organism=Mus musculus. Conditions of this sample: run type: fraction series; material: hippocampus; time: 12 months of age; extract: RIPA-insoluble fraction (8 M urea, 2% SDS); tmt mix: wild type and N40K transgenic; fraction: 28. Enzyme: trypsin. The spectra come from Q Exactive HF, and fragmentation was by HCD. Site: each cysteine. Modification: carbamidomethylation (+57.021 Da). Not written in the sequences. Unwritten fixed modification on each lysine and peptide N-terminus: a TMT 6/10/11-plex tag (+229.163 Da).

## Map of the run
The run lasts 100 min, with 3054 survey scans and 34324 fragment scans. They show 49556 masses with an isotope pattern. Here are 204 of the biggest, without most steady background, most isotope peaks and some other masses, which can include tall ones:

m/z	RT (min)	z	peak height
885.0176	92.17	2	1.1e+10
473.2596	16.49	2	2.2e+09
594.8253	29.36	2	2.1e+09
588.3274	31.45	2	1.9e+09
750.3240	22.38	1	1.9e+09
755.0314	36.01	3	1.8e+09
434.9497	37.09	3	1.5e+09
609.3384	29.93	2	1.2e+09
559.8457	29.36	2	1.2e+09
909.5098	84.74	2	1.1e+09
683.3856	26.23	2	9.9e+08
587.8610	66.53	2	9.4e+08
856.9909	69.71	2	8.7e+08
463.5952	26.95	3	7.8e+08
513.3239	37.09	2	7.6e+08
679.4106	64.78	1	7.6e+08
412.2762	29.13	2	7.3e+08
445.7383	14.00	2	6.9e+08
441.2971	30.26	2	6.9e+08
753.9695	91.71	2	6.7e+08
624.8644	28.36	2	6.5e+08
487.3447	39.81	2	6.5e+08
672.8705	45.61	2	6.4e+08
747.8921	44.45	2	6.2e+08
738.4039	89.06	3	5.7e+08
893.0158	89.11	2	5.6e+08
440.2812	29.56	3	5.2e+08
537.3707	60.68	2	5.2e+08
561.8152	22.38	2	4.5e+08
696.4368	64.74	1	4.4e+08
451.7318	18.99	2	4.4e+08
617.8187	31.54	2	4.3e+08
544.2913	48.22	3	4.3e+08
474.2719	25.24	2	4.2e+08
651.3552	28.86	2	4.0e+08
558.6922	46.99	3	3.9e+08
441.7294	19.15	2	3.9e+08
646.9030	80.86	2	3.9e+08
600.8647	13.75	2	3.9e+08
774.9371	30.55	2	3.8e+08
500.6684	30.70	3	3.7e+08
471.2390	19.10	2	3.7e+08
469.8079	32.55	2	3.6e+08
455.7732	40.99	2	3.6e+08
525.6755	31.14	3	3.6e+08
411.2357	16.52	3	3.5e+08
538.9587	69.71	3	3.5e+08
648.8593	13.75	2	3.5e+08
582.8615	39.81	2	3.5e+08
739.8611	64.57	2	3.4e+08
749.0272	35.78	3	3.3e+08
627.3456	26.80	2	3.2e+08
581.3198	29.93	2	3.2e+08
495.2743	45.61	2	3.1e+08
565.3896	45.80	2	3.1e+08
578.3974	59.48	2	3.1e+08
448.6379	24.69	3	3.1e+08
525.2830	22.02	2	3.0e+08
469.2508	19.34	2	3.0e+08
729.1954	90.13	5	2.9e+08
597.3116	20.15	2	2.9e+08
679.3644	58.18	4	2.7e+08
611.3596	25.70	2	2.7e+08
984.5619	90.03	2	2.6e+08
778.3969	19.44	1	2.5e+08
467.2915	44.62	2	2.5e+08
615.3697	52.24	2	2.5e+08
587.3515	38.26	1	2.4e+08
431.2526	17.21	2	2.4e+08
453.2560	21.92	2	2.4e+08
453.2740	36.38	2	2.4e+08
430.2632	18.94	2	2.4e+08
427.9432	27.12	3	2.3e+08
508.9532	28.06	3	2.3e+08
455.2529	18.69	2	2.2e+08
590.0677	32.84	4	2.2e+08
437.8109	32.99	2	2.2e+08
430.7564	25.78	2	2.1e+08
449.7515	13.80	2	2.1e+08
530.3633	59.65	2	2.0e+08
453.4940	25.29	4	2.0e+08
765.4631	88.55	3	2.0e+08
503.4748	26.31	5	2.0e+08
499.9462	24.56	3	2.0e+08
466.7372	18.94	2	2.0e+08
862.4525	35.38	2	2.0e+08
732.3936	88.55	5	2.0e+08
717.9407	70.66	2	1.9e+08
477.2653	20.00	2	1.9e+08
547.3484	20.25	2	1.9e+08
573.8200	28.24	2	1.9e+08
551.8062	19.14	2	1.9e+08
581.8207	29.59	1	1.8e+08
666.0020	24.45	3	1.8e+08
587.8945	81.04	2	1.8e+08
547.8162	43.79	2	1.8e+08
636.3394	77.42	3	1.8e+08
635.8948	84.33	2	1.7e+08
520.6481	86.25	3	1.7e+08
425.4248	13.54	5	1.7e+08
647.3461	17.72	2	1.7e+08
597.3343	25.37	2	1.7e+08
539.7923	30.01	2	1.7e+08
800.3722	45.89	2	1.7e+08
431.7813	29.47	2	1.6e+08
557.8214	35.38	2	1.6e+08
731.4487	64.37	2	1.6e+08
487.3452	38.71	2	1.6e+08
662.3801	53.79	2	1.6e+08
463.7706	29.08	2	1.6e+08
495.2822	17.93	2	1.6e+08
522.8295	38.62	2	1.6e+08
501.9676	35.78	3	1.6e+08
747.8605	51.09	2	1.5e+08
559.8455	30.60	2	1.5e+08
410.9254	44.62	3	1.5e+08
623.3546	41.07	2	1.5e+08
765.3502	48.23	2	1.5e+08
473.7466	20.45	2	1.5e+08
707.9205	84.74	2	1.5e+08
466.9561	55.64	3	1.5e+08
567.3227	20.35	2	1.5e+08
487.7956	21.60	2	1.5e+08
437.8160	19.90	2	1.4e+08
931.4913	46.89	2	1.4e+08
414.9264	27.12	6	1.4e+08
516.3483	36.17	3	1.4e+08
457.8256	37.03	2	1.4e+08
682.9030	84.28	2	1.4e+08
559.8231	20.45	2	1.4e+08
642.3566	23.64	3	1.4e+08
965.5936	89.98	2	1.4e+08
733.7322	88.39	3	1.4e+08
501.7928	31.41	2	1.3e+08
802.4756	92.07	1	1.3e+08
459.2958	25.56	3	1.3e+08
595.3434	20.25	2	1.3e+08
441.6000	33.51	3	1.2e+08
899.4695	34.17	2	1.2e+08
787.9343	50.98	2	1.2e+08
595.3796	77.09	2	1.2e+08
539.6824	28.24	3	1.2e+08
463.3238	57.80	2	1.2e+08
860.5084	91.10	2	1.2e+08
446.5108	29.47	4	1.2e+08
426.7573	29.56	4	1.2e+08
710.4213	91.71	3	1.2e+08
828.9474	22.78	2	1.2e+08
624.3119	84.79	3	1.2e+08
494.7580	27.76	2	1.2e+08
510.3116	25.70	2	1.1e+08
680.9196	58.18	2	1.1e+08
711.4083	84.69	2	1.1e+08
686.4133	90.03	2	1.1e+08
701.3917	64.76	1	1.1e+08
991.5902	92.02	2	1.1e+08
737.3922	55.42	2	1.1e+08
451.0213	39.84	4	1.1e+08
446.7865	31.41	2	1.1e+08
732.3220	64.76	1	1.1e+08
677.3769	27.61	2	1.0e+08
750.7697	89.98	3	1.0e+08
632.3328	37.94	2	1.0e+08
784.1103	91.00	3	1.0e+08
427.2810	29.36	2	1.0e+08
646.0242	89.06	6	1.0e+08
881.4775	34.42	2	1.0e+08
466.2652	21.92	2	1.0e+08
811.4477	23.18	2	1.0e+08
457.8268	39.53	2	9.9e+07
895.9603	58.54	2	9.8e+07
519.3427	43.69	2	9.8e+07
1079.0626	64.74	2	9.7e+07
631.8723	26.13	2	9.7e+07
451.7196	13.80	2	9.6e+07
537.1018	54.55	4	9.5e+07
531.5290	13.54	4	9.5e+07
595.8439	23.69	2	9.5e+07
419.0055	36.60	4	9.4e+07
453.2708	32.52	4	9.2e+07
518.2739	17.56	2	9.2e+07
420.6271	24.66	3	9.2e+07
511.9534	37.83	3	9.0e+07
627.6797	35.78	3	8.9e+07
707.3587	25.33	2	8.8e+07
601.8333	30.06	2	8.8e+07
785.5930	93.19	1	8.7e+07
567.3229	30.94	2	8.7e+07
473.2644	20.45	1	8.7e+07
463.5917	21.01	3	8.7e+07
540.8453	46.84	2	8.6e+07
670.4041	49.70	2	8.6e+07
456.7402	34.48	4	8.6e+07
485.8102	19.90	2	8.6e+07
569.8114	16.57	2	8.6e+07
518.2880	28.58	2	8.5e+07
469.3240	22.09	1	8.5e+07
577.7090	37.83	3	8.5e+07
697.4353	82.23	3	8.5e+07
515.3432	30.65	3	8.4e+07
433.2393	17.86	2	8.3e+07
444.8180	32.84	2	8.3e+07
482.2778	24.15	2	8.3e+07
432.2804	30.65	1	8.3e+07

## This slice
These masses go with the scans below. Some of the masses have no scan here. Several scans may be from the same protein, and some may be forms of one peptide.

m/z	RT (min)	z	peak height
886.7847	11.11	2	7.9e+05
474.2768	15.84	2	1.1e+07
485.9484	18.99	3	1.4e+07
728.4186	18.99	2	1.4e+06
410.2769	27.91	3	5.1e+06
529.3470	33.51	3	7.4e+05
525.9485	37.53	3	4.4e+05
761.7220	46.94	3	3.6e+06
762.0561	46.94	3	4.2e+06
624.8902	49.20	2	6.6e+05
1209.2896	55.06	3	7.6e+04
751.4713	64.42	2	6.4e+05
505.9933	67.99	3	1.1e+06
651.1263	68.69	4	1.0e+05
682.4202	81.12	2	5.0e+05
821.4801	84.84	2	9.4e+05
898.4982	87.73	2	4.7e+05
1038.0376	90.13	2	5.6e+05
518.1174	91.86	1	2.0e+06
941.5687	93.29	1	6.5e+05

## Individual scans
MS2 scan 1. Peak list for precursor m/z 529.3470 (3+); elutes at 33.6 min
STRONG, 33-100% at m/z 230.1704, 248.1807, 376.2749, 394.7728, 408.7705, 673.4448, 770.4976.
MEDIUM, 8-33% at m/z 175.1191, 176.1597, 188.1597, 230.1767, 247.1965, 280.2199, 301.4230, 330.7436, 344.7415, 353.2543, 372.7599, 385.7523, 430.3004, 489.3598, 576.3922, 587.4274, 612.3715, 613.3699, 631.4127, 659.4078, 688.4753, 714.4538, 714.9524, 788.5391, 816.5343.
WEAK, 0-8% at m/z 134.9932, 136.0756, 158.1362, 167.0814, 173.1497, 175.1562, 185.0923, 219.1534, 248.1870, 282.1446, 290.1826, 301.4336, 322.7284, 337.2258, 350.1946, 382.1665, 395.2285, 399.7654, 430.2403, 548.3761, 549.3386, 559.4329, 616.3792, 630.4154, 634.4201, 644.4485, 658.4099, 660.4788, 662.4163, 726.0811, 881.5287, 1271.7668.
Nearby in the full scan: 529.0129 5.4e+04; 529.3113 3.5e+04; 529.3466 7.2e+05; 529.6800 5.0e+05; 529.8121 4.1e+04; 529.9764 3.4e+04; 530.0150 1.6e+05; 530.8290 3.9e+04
Candidate: KTQPPSLK (prob. 99%)
Protein: Sprouty-related, EVH1 domain-containing protein 1 (Spred1, Q924S8)
Fragment matches:
| m/z | ion |
|---|---|
| 167.0814 | internal-PS-H2O |
| 185.0923 | internal-PS |
| 230.1704 | cleaved tag |
| 282.1446 | internal-PPS |
| 337.2258 | y4++ |
| 344.7415 | b2++ |
| 376.2749 | y1 |
| 385.7523 | y5++ |
| 395.2285 | internal-PPSL |
| 399.7654 | b3-H2O++ |
| 408.7705 | b3++ |
| 489.3598 | y2 |
| 549.3386 | b6++ |
| 559.4329 | a1 |
| 576.3922 | y3 |
| 587.4274 | b1 |
| 660.4788 | a2 |
| 673.4448 | y4 |
| 688.4753 | b2 |
| 770.4976 | y5 |
| 788.5391 | a3 |
| 816.5343 | b3 |
| 881.5287 | y6-NH3 |

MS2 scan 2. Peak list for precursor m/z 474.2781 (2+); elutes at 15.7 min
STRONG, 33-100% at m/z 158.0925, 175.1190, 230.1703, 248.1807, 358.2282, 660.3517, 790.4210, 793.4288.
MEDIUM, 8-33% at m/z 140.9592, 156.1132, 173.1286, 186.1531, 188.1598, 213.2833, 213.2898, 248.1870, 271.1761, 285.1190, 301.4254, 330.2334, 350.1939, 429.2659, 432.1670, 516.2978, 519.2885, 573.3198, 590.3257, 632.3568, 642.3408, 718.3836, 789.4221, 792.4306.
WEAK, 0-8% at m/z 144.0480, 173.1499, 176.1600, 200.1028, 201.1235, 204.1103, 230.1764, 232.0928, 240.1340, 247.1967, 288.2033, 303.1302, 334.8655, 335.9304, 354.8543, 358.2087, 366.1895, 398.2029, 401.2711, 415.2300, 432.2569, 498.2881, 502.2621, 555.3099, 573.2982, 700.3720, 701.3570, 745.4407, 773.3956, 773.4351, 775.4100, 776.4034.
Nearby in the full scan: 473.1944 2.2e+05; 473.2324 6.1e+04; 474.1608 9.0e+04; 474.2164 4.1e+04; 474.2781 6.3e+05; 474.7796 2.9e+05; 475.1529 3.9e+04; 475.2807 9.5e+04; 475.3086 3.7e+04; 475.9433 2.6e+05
Candidate: QASGSLR (prob. 99%)
Protein: SURP and G-patch domain-containing protein 2 (Sugp2, Q8CH09)
Fragment matches:
| m/z | ion |
|---|---|
| 158.0925 | y1-NH3 |
| 173.1286 | internal-SL-CO |
| 175.1190 | y1 |
| 201.1235 | internal-SL |
| 230.1703 | cleaved tag |
| 232.0928 | internal-SGS |
| 271.1761 | y2-NH3 |
| 288.2033 | y2 |
| 303.1302 | internal-ASGS |
| 330.2334 | a1 |
| 358.2087 | y3-NH3 |
| 358.2282 | b1 |
| 401.2711 | a2 |
| 415.2300 | y4-NH3 |
| 429.2659 | b2 |
| 432.2569 | y4 |
| 498.2881 | b3-H2O |
| 502.2621 | y5-NH3 |
| 516.2978 | b3 |
| 519.2885 | y5 |
| 555.3099 | b4-H2O |
| 573.2982 | y6-NH3 |
| 573.3198 | b4 |
| 590.3257 | y6 |
| 632.3568 | a5 |
| 642.3408 | b5-H2O |
| 660.3517 | b5 |
| 745.4407 | a6 |
| 773.4351 | b6 |

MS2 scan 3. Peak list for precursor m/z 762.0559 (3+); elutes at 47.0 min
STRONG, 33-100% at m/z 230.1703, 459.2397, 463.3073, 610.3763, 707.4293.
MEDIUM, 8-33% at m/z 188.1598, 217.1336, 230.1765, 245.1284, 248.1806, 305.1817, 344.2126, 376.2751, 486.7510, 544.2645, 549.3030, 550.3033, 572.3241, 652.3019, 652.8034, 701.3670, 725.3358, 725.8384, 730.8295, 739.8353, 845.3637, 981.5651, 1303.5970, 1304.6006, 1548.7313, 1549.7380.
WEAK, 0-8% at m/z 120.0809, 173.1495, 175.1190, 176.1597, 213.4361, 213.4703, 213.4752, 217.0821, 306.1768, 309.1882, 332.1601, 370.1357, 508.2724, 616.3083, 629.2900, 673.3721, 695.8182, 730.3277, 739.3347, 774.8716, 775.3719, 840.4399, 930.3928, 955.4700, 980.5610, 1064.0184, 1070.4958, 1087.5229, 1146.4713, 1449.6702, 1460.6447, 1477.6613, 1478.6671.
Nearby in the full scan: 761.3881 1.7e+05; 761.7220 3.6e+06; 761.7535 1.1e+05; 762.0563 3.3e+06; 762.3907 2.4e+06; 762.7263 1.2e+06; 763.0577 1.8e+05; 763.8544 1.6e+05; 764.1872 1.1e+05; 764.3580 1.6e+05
Candidate: NDLERDDTDSSVPFSK picked at isotope +1 (prob. 99%)
Protein: Sprouty-related, EVH1 domain-containing protein 1 (Spred1, Q924S8)
Fragment matches:
| m/z | ion |
|---|---|
| 120.0809 | immonium F |
| 217.0821 | internal-DT |
| 217.1336 | internal-PF-CO |
| 230.1703 | cleaved tag |
| 245.1284 | internal-PF |
| 332.1601 | internal-PFS |
| 344.2126 | b1 |
| 376.2751 | y1 |
| 459.2397 | b2 |
| 463.3073 | y2 |
| 486.7510 | b6++ |
| 544.2645 | b7++ |
| 572.3241 | b3 |
| 610.3763 | y3 |
| 652.3019 | b9++ |
| 652.8034 | b9++ isotope |
| 673.3721 | a4 |
| 695.8182 | b10++ |
| 701.3670 | b4 |
| 707.4293 | y4 |
| 730.3277 | b11-H2O++ |
| 730.8295 | b11-H2O++ isotope |
| 739.3347 | b11++ |
| 739.8353 | b11++ isotope |
| 840.4399 | b5-NH3 |
| 955.4700 | b6-NH3 |
| 980.5610 | y7 |
| 981.5651 | y7 isotope |
| 1070.4958 | b7-NH3 |
| 1087.5229 | b7 |
| 1303.5970 | b9 |
| 1304.6006 | b9 isotope |
| 1449.6702 | a11 |
| 1460.6447 | b11-NH3 |
| 1477.6613 | b11 |
| 1478.6671 | b11 isotope |

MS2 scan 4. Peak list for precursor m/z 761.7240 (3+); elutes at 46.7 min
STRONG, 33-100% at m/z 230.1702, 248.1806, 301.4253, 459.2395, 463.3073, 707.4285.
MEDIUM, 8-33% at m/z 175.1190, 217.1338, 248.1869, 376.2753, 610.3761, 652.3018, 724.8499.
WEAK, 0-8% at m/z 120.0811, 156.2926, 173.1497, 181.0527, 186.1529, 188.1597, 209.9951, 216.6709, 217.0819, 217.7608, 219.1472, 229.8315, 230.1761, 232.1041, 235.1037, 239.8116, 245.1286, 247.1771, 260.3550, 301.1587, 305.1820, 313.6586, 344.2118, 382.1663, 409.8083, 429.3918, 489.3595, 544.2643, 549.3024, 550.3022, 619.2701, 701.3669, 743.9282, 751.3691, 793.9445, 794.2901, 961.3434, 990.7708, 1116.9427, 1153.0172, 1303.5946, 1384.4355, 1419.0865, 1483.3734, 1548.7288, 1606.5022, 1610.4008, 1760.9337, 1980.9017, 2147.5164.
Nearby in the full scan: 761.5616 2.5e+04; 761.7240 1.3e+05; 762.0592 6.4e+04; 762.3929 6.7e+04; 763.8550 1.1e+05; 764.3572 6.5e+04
Candidate: NDLERDDTDSSVPFSK (prob. 99%)
Protein: Sprouty-related, EVH1 domain-containing protein 1 (Spred1, Q924S8)
Fragment matches:
| m/z | ion |
|---|---|
| 120.0811 | immonium F |
| 230.1702 | cleaved tag |
| 344.2118 | b1 |
| 376.2753 | y1 |
| 459.2395 | b2 |
| 463.3073 | y2 |
| 544.2643 | b7++ |
| 610.3761 | y3 |
| 652.3018 | b9++ |
| 701.3669 | b4 |
| 707.4285 | y4 |
| 1303.5946 | b9 |

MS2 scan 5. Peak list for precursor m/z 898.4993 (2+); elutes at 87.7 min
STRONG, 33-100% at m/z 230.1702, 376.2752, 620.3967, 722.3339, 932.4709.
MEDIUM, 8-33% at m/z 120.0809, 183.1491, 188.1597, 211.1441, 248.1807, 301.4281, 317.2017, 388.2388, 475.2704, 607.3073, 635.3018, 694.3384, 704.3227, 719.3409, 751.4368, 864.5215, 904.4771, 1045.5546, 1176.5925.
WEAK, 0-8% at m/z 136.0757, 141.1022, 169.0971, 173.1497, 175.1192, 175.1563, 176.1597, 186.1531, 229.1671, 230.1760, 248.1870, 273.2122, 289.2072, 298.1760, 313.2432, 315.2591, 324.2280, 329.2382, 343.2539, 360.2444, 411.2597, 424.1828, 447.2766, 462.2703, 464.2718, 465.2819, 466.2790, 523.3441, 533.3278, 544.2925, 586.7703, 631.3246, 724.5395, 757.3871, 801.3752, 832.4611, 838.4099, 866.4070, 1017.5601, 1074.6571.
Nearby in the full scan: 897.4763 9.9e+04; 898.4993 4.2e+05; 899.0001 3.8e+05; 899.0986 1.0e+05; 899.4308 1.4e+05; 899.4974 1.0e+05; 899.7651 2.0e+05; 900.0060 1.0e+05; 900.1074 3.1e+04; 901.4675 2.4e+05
Candidate: SASCSPIIMPFK (prob. 99%)
Protein: a variant or close relative of Ensconsin (Map7, O88735)
Fragment matches:
| m/z | ion |
|---|---|
| 120.0809 | immonium F |
| 183.1491 | internal-PI-CO |
| 211.1441 | internal-PI |
| 230.1702 | cleaved tag |
| 289.2072 | a1 |
| 298.1760 | internal-SPI |
| 317.2017 | b1 |
| 324.2280 | internal-PII |
| 360.2444 | a2 |
| 376.2752 | y1 |
| 388.2388 | b2 |
| 411.2597 | internal-SPII |
| 447.2766 | a3 |
| 475.2704 | b3 |
| 523.3441 | y2 |
| 607.3073 | a4 |
| 620.3967 | y3 |
| 635.3018 | b4 |
| 694.3384 | a5 |
| 704.3227 | b5-H2O |
| 722.3339 | b5 |
| 751.4368 | y4 |
| 801.3752 | b6-H2O |
| 864.5215 | y5 |
| 904.4771 | a7 |
| 932.4709 | b7 |
| 1017.5601 | a8 |
| 1045.5546 | b8 |
| 1074.6571 | y7 |
| 1176.5925 | b9 |

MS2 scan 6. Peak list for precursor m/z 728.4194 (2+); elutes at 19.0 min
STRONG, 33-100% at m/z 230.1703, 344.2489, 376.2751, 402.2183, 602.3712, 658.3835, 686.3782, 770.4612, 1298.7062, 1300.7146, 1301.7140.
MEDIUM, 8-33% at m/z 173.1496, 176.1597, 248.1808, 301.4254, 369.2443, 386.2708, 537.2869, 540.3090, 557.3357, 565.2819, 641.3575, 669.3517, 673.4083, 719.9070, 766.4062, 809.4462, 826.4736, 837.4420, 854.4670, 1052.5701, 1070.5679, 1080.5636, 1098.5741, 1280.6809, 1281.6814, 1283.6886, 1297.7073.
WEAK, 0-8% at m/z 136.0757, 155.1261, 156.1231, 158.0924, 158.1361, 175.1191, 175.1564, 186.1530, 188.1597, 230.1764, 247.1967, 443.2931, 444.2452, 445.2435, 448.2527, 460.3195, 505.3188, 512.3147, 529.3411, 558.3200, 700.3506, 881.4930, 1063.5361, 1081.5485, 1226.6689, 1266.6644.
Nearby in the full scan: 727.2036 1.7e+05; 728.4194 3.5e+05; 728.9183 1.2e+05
Candidate: RGNEPAPEK (prob. 99%)
Protein: Stromal membrane-associated protein 2 (Smap2, Q7TN29)
Fragment matches:
| m/z | ion |
|---|---|
| 230.1703 | cleaved tag |
| 376.2751 | y1 |
| 386.2708 | b1 |
| 443.2931 | b2 |
| 505.3188 | y2 |
| 529.3411 | a3 |
| 540.3090 | b3-NH3 |
| 557.3357 | b3 |
| 602.3712 | y3 |
| 658.3835 | a4 |
| 669.3517 | b4-NH3 |
| 673.4083 | y4 |
| 686.3782 | b4 |
| 719.9070 | p-NH3++ |
| 766.4062 | b5-NH3 |
| 770.4612 | y5 |
| 826.4736 | a6 |
| 837.4420 | b6-NH3 |
| 854.4670 | b6 |
| 881.4930 | y6-H2O |
| 1052.5701 | a8 |
| 1063.5361 | b8-NH3 |
| 1070.5679 | y8 |
| 1080.5636 | b8 |

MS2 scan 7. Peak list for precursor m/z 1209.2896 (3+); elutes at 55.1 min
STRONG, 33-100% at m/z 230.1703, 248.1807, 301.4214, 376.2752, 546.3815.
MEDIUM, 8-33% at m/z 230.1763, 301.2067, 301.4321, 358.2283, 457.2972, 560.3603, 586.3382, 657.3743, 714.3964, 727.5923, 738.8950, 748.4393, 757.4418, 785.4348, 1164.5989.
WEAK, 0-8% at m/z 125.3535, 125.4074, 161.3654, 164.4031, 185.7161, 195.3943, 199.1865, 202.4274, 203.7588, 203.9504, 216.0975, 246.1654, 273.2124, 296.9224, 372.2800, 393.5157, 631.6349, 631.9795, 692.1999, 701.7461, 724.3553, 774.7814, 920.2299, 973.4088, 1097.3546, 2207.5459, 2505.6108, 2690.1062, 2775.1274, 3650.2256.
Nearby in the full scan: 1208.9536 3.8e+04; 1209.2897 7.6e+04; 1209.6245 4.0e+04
Candidate: AGVEAGAPPGRAPDQEETNTLVANTSNSN[+0.9840]GLK picked at isotope +1 (prob. 90%)
Protein: Proton-coupled zinc antiporter SLC30A1 (Slc30a1, Q60738)
Fragment matches:
| m/z | ion |
|---|---|
| 230.1703 | cleaved tag |
| 273.2124 | a1 |
| 301.2067 | b1 |
| 358.2283 | b2 |
| 376.2752 | y1 |
| 457.2972 | b3 |
| 546.3815 | y3 |
| 586.3382 | b4 |
| 657.3743 | b5 |
| 714.3964 | b6 |
| 748.4393 | y5 |
| 757.4418 | a7 |
| 785.4348 | b7 |
| 1164.5989 | y9 |

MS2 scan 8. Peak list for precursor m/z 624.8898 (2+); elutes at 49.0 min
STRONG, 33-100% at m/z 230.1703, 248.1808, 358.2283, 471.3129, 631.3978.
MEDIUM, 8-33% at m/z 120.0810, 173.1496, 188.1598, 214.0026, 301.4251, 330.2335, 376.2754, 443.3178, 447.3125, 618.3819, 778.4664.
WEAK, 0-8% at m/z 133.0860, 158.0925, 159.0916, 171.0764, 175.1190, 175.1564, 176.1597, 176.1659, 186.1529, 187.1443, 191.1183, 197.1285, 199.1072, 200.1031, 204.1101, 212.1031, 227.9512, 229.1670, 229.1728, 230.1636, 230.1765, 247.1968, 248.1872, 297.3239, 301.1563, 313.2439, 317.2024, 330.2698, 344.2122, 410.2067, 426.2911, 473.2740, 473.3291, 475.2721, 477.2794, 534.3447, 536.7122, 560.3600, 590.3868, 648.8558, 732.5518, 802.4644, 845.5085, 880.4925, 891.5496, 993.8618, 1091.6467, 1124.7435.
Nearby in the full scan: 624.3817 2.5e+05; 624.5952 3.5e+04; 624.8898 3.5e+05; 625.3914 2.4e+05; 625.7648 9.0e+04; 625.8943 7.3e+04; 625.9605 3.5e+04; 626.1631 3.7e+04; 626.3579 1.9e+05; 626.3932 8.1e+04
Candidate: QIFPSAK (prob. 99%)
Protein: Glutamate receptor ionotropic, delta-1 (Grid1, Q61627)
Fragment matches:
| m/z | ion |
|---|---|
| 120.0810 | immonium F |
| 230.1703 | cleaved tag |
| 330.2335 | a1 |
| 358.2283 | b1 |
| 376.2754 | y1 |
| 443.3178 | a2 |
| 447.3125 | y2 |
| 471.3129 | b2 |
| 534.3447 | y3 |
| 590.3868 | a3 |
| 618.3819 | b3 |
| 631.3978 | y4 |
| 778.4664 | y5 |
| 802.4644 | b5 |
| 891.5496 | y6 |

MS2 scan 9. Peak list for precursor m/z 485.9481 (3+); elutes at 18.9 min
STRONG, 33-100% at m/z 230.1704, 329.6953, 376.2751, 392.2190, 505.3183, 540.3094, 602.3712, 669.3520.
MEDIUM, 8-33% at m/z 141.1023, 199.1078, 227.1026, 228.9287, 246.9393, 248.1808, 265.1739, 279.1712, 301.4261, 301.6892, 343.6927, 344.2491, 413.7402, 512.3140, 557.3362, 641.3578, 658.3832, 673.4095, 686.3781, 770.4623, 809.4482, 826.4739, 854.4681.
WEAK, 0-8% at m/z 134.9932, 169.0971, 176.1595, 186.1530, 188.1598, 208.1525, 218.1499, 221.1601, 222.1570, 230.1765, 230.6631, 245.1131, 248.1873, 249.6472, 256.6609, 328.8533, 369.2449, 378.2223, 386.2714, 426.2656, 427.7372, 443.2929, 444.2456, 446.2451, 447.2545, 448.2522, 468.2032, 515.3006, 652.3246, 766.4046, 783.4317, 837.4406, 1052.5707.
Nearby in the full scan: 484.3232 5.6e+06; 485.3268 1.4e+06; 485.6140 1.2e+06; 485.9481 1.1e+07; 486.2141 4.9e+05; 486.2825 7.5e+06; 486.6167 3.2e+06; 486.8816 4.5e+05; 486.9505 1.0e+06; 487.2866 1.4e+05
Same neutral mass as scan 6, at another charge and at about the same time. Shared peaks include scan 6's b3, b4, b6, y1, y2, y3, y4 and y5.
Candidate: RGNEPAPEK (prob. 99%)
Protein: Stromal membrane-associated protein 2 (Smap2, Q7TN29)
Fragment matches:
| m/z | ion |
|---|---|
| 141.1023 | internal-PA-CO |
| 169.0971 | internal-PA |
| 199.1078 | internal-EP-CO |
| 227.1026 | internal-EP |
| 230.1704 | cleaved tag |
| 279.1712 | b3++ |
| 301.6892 | y3++ |
| 343.6927 | b4++ |
| 376.2751 | y1 |
| 386.2714 | b1 |
| 392.2190 | b5++ |
| 426.2656 | b2-NH3 |
| 427.7372 | b6++ |
| 443.2929 | b2 |
| 505.3183 | y2 |
| 540.3094 | b3-NH3 |
| 557.3362 | b3 |
| 602.3712 | y3 |
| 658.3832 | a4 |
| 669.3520 | b4-NH3 |
| 673.4095 | y4 |
| 686.3781 | b4 |
| 766.4046 | b5-NH3 |
| 770.4623 | y5 |
| 783.4317 | b5 |
| 826.4739 | a6 |
| 837.4406 | b6-NH3 |
| 854.4681 | b6 |

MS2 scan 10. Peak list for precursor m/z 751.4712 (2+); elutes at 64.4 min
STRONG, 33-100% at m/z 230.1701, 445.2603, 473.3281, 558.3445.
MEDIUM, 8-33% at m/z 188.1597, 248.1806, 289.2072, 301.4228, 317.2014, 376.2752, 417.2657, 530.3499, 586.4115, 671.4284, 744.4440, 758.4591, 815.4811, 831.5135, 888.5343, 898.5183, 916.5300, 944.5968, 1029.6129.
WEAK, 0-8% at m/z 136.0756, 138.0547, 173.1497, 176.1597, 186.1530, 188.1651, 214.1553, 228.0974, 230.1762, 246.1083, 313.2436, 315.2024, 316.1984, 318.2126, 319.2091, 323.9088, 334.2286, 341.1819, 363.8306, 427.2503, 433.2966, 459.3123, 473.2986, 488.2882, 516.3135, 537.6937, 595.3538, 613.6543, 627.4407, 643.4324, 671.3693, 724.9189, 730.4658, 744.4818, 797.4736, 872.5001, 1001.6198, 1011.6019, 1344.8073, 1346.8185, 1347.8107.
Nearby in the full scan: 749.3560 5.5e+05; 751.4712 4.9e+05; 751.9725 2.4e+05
Candidate: SQILSGTLPK (prob. 60%) / SQLLSGTLPK (prob. 40%)
Mass alone cannot separate the I and L versions.
Protein: Dedicator of cytokinesis protein 5 (Dock5, B2RY04) (or a close relative)
Fragment matches for the leading candidate:
| m/z | ion |
|---|---|
| 228.0974 | internal-SGT-H2O |
| 230.1701 | cleaved tag |
| 246.1083 | internal-SGT |
| 289.2072 | a1 |
| 317.2014 | b1 |
| 376.2752 | y1 |
| 417.2657 | a2 |
| 427.2503 | b2-H2O |
| 445.2603 | b2 |
| 473.3281 | y2 |
| 530.3499 | a3 |
| 558.3445 | b3 |
| 586.4115 | y3 |
| 643.4324 | a4 |
| 671.4284 | b4 |
| 730.4658 | a5 |
| 744.4818 | y5 |
| 758.4591 | b5 |
| 797.4736 | b6-H2O |
| 815.4811 | b6 |
| 831.5135 | y6 |
| 888.5343 | a7 |
| 898.5183 | b7-H2O |
| 916.5300 | b7 |
| 944.5968 | y7 |
| 1001.6198 | a8 |
| 1011.6019 | b8-H2O |
| 1029.6129 | b8 |

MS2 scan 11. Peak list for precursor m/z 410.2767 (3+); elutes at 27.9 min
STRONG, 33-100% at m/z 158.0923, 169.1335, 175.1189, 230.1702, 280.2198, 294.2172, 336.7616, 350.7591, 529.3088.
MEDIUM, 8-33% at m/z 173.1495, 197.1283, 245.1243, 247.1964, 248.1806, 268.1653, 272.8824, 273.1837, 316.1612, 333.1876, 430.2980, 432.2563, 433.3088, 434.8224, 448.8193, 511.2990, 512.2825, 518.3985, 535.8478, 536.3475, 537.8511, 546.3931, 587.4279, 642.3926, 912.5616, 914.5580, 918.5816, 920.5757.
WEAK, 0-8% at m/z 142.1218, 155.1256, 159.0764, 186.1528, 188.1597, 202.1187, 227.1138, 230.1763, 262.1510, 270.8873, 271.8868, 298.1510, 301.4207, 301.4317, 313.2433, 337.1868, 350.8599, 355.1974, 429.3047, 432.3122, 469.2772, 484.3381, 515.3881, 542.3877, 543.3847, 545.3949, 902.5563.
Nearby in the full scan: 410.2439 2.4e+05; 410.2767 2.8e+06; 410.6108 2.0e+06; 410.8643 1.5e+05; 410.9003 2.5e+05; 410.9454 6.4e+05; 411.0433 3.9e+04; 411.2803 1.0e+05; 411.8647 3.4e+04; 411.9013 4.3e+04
Candidate: KIPVASR (prob. 99%)
Protein: SURP and G-patch domain-containing protein 2 (Sugp2, Q8CH09)
Fragment matches:
| m/z | ion |
|---|---|
| 158.0923 | y1-NH3 |
| 175.1189 | y1 |
| 230.1702 | cleaved tag |
| 245.1243 | y2-NH3 |
| 262.1510 | y2 |
| 268.1653 | internal-PVA |
| 294.2172 | b1++ |
| 316.1612 | y3-NH3 |
| 333.1876 | y3 |
| 350.7591 | b2++ |
| 355.1974 | internal-PVAS |
| 432.2563 | y4 |
| 448.8193 | b4++ |
| 484.3381 | b5++ |
| 511.2990 | y5-H2O |
| 512.2825 | y5-NH3 |
| 529.3088 | y5 |
| 587.4279 | b1 |
| 642.3926 | y6 |

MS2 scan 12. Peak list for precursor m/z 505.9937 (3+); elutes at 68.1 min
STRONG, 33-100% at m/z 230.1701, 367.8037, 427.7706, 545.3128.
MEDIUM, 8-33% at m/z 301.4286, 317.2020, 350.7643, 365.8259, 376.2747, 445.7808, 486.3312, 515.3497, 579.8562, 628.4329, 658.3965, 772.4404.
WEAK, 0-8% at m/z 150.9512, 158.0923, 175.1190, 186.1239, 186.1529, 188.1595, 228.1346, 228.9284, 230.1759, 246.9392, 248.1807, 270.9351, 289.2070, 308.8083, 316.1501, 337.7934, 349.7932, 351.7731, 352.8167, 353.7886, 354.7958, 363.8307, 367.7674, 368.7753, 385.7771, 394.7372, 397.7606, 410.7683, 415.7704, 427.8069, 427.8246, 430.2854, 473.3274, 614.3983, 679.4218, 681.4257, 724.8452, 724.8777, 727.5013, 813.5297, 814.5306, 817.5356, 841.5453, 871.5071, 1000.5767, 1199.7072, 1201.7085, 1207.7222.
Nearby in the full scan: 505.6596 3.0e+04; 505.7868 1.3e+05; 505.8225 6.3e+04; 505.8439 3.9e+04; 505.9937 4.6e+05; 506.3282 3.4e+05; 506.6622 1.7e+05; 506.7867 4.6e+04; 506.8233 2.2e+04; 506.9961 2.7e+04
Candidate: SLDINVLRK (prob. 99%)
Protein: Stromal membrane-associated protein 2 (Smap2, Q7TN29)
Fragment matches:
| m/z | ion |
|---|---|
| 230.1701 | cleaved tag |
| 289.2070 | a1 |
| 317.2020 | b1 |
| 376.2747 | y1 |
| 430.2854 | b2 |
| 486.3312 | y6++ |
| 515.3497 | y2-NH3 |
| 545.3128 | b3 |
| 628.4329 | y3-NH3 |
| 658.3965 | b4 |
| 727.5013 | y4-NH3 |
| 772.4404 | b5 |
| 841.5453 | y5-NH3 |
| 871.5071 | b6 |

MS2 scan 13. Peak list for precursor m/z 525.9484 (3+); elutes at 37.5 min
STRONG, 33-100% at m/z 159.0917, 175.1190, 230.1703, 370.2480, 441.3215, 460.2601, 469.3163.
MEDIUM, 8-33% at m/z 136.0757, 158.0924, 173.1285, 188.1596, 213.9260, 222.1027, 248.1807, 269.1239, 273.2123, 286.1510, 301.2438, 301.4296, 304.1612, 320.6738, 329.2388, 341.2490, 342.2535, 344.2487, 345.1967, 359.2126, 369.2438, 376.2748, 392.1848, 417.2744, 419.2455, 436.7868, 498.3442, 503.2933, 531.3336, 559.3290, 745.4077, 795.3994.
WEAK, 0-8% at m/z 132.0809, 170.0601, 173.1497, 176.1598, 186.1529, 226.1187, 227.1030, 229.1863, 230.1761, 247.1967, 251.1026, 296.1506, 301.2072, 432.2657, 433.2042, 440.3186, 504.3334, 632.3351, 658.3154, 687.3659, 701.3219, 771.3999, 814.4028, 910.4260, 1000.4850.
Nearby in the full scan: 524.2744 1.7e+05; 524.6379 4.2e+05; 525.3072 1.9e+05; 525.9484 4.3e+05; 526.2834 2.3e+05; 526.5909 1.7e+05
Candidate: ETVWLEREER (prob. 99%)
Protein: Ensconsin (Map7, O88735)
Fragment matches:
| m/z | ion |
|---|---|
| 158.0924 | y1-NH3 |
| 159.0917 | immonium W |
| 175.1190 | y1 |
| 230.1703 | cleaved tag |
| 286.1510 | y2-H2O |
| 304.1612 | y2 |
| 359.2126 | b1 |
| 432.2657 | a2 |
| 433.2042 | y3 |
| 460.2601 | b2 |
| 531.3336 | a3 |
| 559.3290 | b3 |
| 701.3219 | y5-NH3 |
| 745.4077 | b4 |
| 814.4028 | y6-NH3 |
| 1000.4850 | y7-NH3 |

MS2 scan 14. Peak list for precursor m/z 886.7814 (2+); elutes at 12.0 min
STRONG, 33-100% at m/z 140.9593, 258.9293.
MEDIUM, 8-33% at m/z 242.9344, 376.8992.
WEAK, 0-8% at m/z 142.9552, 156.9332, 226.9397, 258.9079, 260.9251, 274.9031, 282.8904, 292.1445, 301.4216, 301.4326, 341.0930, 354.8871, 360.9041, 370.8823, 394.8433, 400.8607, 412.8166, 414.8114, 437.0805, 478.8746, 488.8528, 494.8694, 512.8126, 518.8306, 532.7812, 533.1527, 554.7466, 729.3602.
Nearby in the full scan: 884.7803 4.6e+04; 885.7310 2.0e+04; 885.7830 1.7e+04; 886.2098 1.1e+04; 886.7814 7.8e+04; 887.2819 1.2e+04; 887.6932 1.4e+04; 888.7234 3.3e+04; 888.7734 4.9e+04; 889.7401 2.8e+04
Candidate: unidentified

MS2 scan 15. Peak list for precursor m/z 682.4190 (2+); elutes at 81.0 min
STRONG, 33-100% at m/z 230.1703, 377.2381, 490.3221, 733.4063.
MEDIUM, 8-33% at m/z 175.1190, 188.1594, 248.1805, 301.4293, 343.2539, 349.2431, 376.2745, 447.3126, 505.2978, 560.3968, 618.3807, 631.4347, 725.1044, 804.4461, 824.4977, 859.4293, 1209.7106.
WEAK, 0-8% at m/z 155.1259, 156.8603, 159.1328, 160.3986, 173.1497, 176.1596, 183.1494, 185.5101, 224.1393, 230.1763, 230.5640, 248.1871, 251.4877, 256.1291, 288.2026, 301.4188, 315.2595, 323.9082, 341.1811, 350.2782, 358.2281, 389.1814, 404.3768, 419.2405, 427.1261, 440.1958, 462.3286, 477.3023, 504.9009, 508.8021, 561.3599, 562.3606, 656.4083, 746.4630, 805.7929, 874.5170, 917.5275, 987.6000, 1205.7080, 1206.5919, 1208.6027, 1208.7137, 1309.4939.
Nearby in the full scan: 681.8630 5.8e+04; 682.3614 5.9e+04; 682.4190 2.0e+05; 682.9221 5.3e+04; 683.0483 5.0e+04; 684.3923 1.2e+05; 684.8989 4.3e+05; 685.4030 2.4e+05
Candidate: FLQDALAK (prob. 99%)
Protein: Aspartate--tRNA ligase, mitochondrial (Dars2, Q8BIP0)
Fragment matches:
| m/z | ion |
|---|---|
| 230.1703 | cleaved tag |
| 349.2431 | a1 |
| 376.2745 | y1 |
| 377.2381 | b1 |
| 447.3126 | y2 |
| 462.3286 | a2 |
| 490.3221 | b2 |
| 560.3968 | y3 |
| 618.3807 | b3 |
| 631.4347 | y4 |
| 733.4063 | b4 |
| 746.4630 | y5 |
| 804.4461 | b5 |
| 874.5170 | y6 |
| 917.5275 | b6 |
| 987.6000 | y7 |

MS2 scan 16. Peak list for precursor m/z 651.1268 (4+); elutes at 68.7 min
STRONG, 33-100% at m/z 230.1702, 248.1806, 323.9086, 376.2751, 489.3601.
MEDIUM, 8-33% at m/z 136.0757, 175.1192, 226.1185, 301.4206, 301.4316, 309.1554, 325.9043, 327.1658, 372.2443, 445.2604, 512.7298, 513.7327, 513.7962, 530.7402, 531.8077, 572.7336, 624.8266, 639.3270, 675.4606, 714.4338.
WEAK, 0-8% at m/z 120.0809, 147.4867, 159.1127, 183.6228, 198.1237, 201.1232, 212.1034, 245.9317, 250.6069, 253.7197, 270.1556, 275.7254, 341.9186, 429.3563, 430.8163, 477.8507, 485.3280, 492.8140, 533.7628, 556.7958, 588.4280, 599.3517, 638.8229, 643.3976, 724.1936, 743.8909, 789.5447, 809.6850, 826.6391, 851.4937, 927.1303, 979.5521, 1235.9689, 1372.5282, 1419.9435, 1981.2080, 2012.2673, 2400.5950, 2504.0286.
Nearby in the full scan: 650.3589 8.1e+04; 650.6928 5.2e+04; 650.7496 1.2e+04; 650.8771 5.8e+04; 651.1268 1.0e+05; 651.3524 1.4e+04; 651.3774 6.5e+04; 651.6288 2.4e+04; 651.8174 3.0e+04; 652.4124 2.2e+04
Candidate: AALASAHQCHPLPQTLSVLK picked at isotope +1 (prob. 99%)
Protein: Uridine-cytidine kinase-like 1 (Uckl1, Q91YL3)
Fragment matches:
| m/z | ion |
|---|---|
| 230.1702 | cleaved tag |
| 309.1554 | internal-PQT-H2O |
| 327.1658 | internal-PQT |
| 372.2443 | b2 |
| 376.2751 | y1 |
| 485.3280 | b3 |
| 489.3601 | y2 |
| 588.4280 | y3 |
| 638.8229 | b10++ |
| 639.3270 | b10++ isotope |
| 643.3976 | b5 |
| 675.4606 | y4 |
| 714.4338 | b6 |
| 743.8909 | b12++ |
| 851.4937 | b7 |
| 979.5521 | b8 |

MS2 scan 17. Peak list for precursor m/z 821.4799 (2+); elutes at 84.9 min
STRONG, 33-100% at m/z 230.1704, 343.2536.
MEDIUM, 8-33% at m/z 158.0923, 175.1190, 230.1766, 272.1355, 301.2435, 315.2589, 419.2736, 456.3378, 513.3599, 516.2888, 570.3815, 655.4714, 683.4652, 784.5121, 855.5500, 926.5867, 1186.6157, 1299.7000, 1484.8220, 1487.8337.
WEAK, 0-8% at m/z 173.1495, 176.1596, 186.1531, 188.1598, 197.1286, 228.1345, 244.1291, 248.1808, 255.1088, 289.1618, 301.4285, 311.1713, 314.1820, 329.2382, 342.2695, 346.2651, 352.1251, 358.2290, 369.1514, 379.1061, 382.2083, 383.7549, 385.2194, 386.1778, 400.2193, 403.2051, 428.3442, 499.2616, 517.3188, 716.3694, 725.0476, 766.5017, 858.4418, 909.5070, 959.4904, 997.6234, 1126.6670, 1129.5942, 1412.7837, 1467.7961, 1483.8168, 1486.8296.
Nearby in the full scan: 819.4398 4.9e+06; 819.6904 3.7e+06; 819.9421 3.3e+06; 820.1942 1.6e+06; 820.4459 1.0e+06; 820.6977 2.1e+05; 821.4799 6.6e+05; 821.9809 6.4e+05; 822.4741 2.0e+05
Candidate: LLGGITAAAELNNR (prob. 99%)
Protein: Protein diaphanous homolog 2 (Diaph2, O70566)
Fragment matches:
| m/z | ion |
|---|---|
| 158.0923 | y1-NH3 |
| 175.1190 | y1 |
| 228.1345 | internal-LN |
| 230.1704 | cleaved tag |
| 244.1291 | internal-TAA |
| 272.1355 | y2-NH3 |
| 289.1618 | y2 |
| 315.2589 | a1 |
| 343.2536 | b1 |
| 386.1778 | y3-NH3 |
| 403.2051 | y3 |
| 428.3442 | a2 |
| 456.3378 | b2 |
| 499.2616 | y4-NH3 |
| 513.3599 | b3 |
| 516.2888 | y4 |
| 570.3815 | b4 |
| 655.4714 | a5 |
| 683.4652 | b5 |
| 716.3694 | y6 |
| 766.5017 | b6-H2O |
| 784.5121 | b6 |
| 855.5500 | b7 |
| 858.4418 | y8 |
| 926.5867 | b8 |
| 959.4904 | y9 |
| 997.6234 | b9 |
| 1126.6670 | b10 |
| 1129.5942 | y11 |
| 1186.6157 | y12 |
| 1299.7000 | y13 |

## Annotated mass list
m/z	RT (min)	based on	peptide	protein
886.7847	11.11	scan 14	unknown	-
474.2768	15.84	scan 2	QASGSLR	Sugp2
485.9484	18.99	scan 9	RGNEPAPEK	Smap2
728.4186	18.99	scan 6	RGNEPAPEK	Smap2
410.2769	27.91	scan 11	KIPVASR	Sugp2
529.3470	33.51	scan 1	KTQPPSLK	Spred1
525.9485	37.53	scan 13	ETVWLEREER	Map7
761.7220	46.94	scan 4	NDLERDDTDSSVPFSK	Spred1
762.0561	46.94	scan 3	NDLERDDTDSSVPFSK picked at isotope +1	Spred1
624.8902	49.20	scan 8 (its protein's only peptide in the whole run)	QIFPSAK	Grid1 (rests on one peptide)
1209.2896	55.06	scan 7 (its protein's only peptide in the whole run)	AGVEAGAPPGRAPDQEETNTLVANTSNSN[+0.9840]GLK picked at isotope +1	Slc30a1 (rests on one peptide)
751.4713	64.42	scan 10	SQILSGTLPK (I or L uncertain)	Dock5 (or a close relative)
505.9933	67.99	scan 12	SLDINVLRK	Smap2
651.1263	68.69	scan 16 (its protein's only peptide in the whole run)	AALASAHQCHPLPQTLSVLK picked at isotope +1	Uckl1 (rests on one peptide)
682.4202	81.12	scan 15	FLQDALAK	Dars2
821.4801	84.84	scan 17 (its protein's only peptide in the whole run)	LLGGITAAAELNNR	Diaph2 (rests on one peptide)
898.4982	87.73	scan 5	SASCSPIIMPFK	a variant or close relative of Map7
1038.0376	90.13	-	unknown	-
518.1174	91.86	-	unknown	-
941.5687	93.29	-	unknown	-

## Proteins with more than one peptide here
- Scans 1, 3 and 4: 2 peptides of Sprouty-related, EVH1 domain-containing protein 1 (Spred1, Q924S8). These scans cover residues 270-285 and 313-320 of its 444 residues.
- Scans 2 and 11: 2 peptides of SURP and G-patch domain-containing protein 2 (Sugp2, Q8CH09). These scans cover residues 244-250 and 699-705 of its 1067 residues.
- Scans 5 and 13: 2 peptides of Ensconsin (Map7, O88735) or of its close relatives.
- Scans 6, 9 and 12: 2 peptides of Stromal membrane-associated protein 2 (Smap2, Q7TN29). These scans cover residues 127-135 and 143-151 of its 428 residues.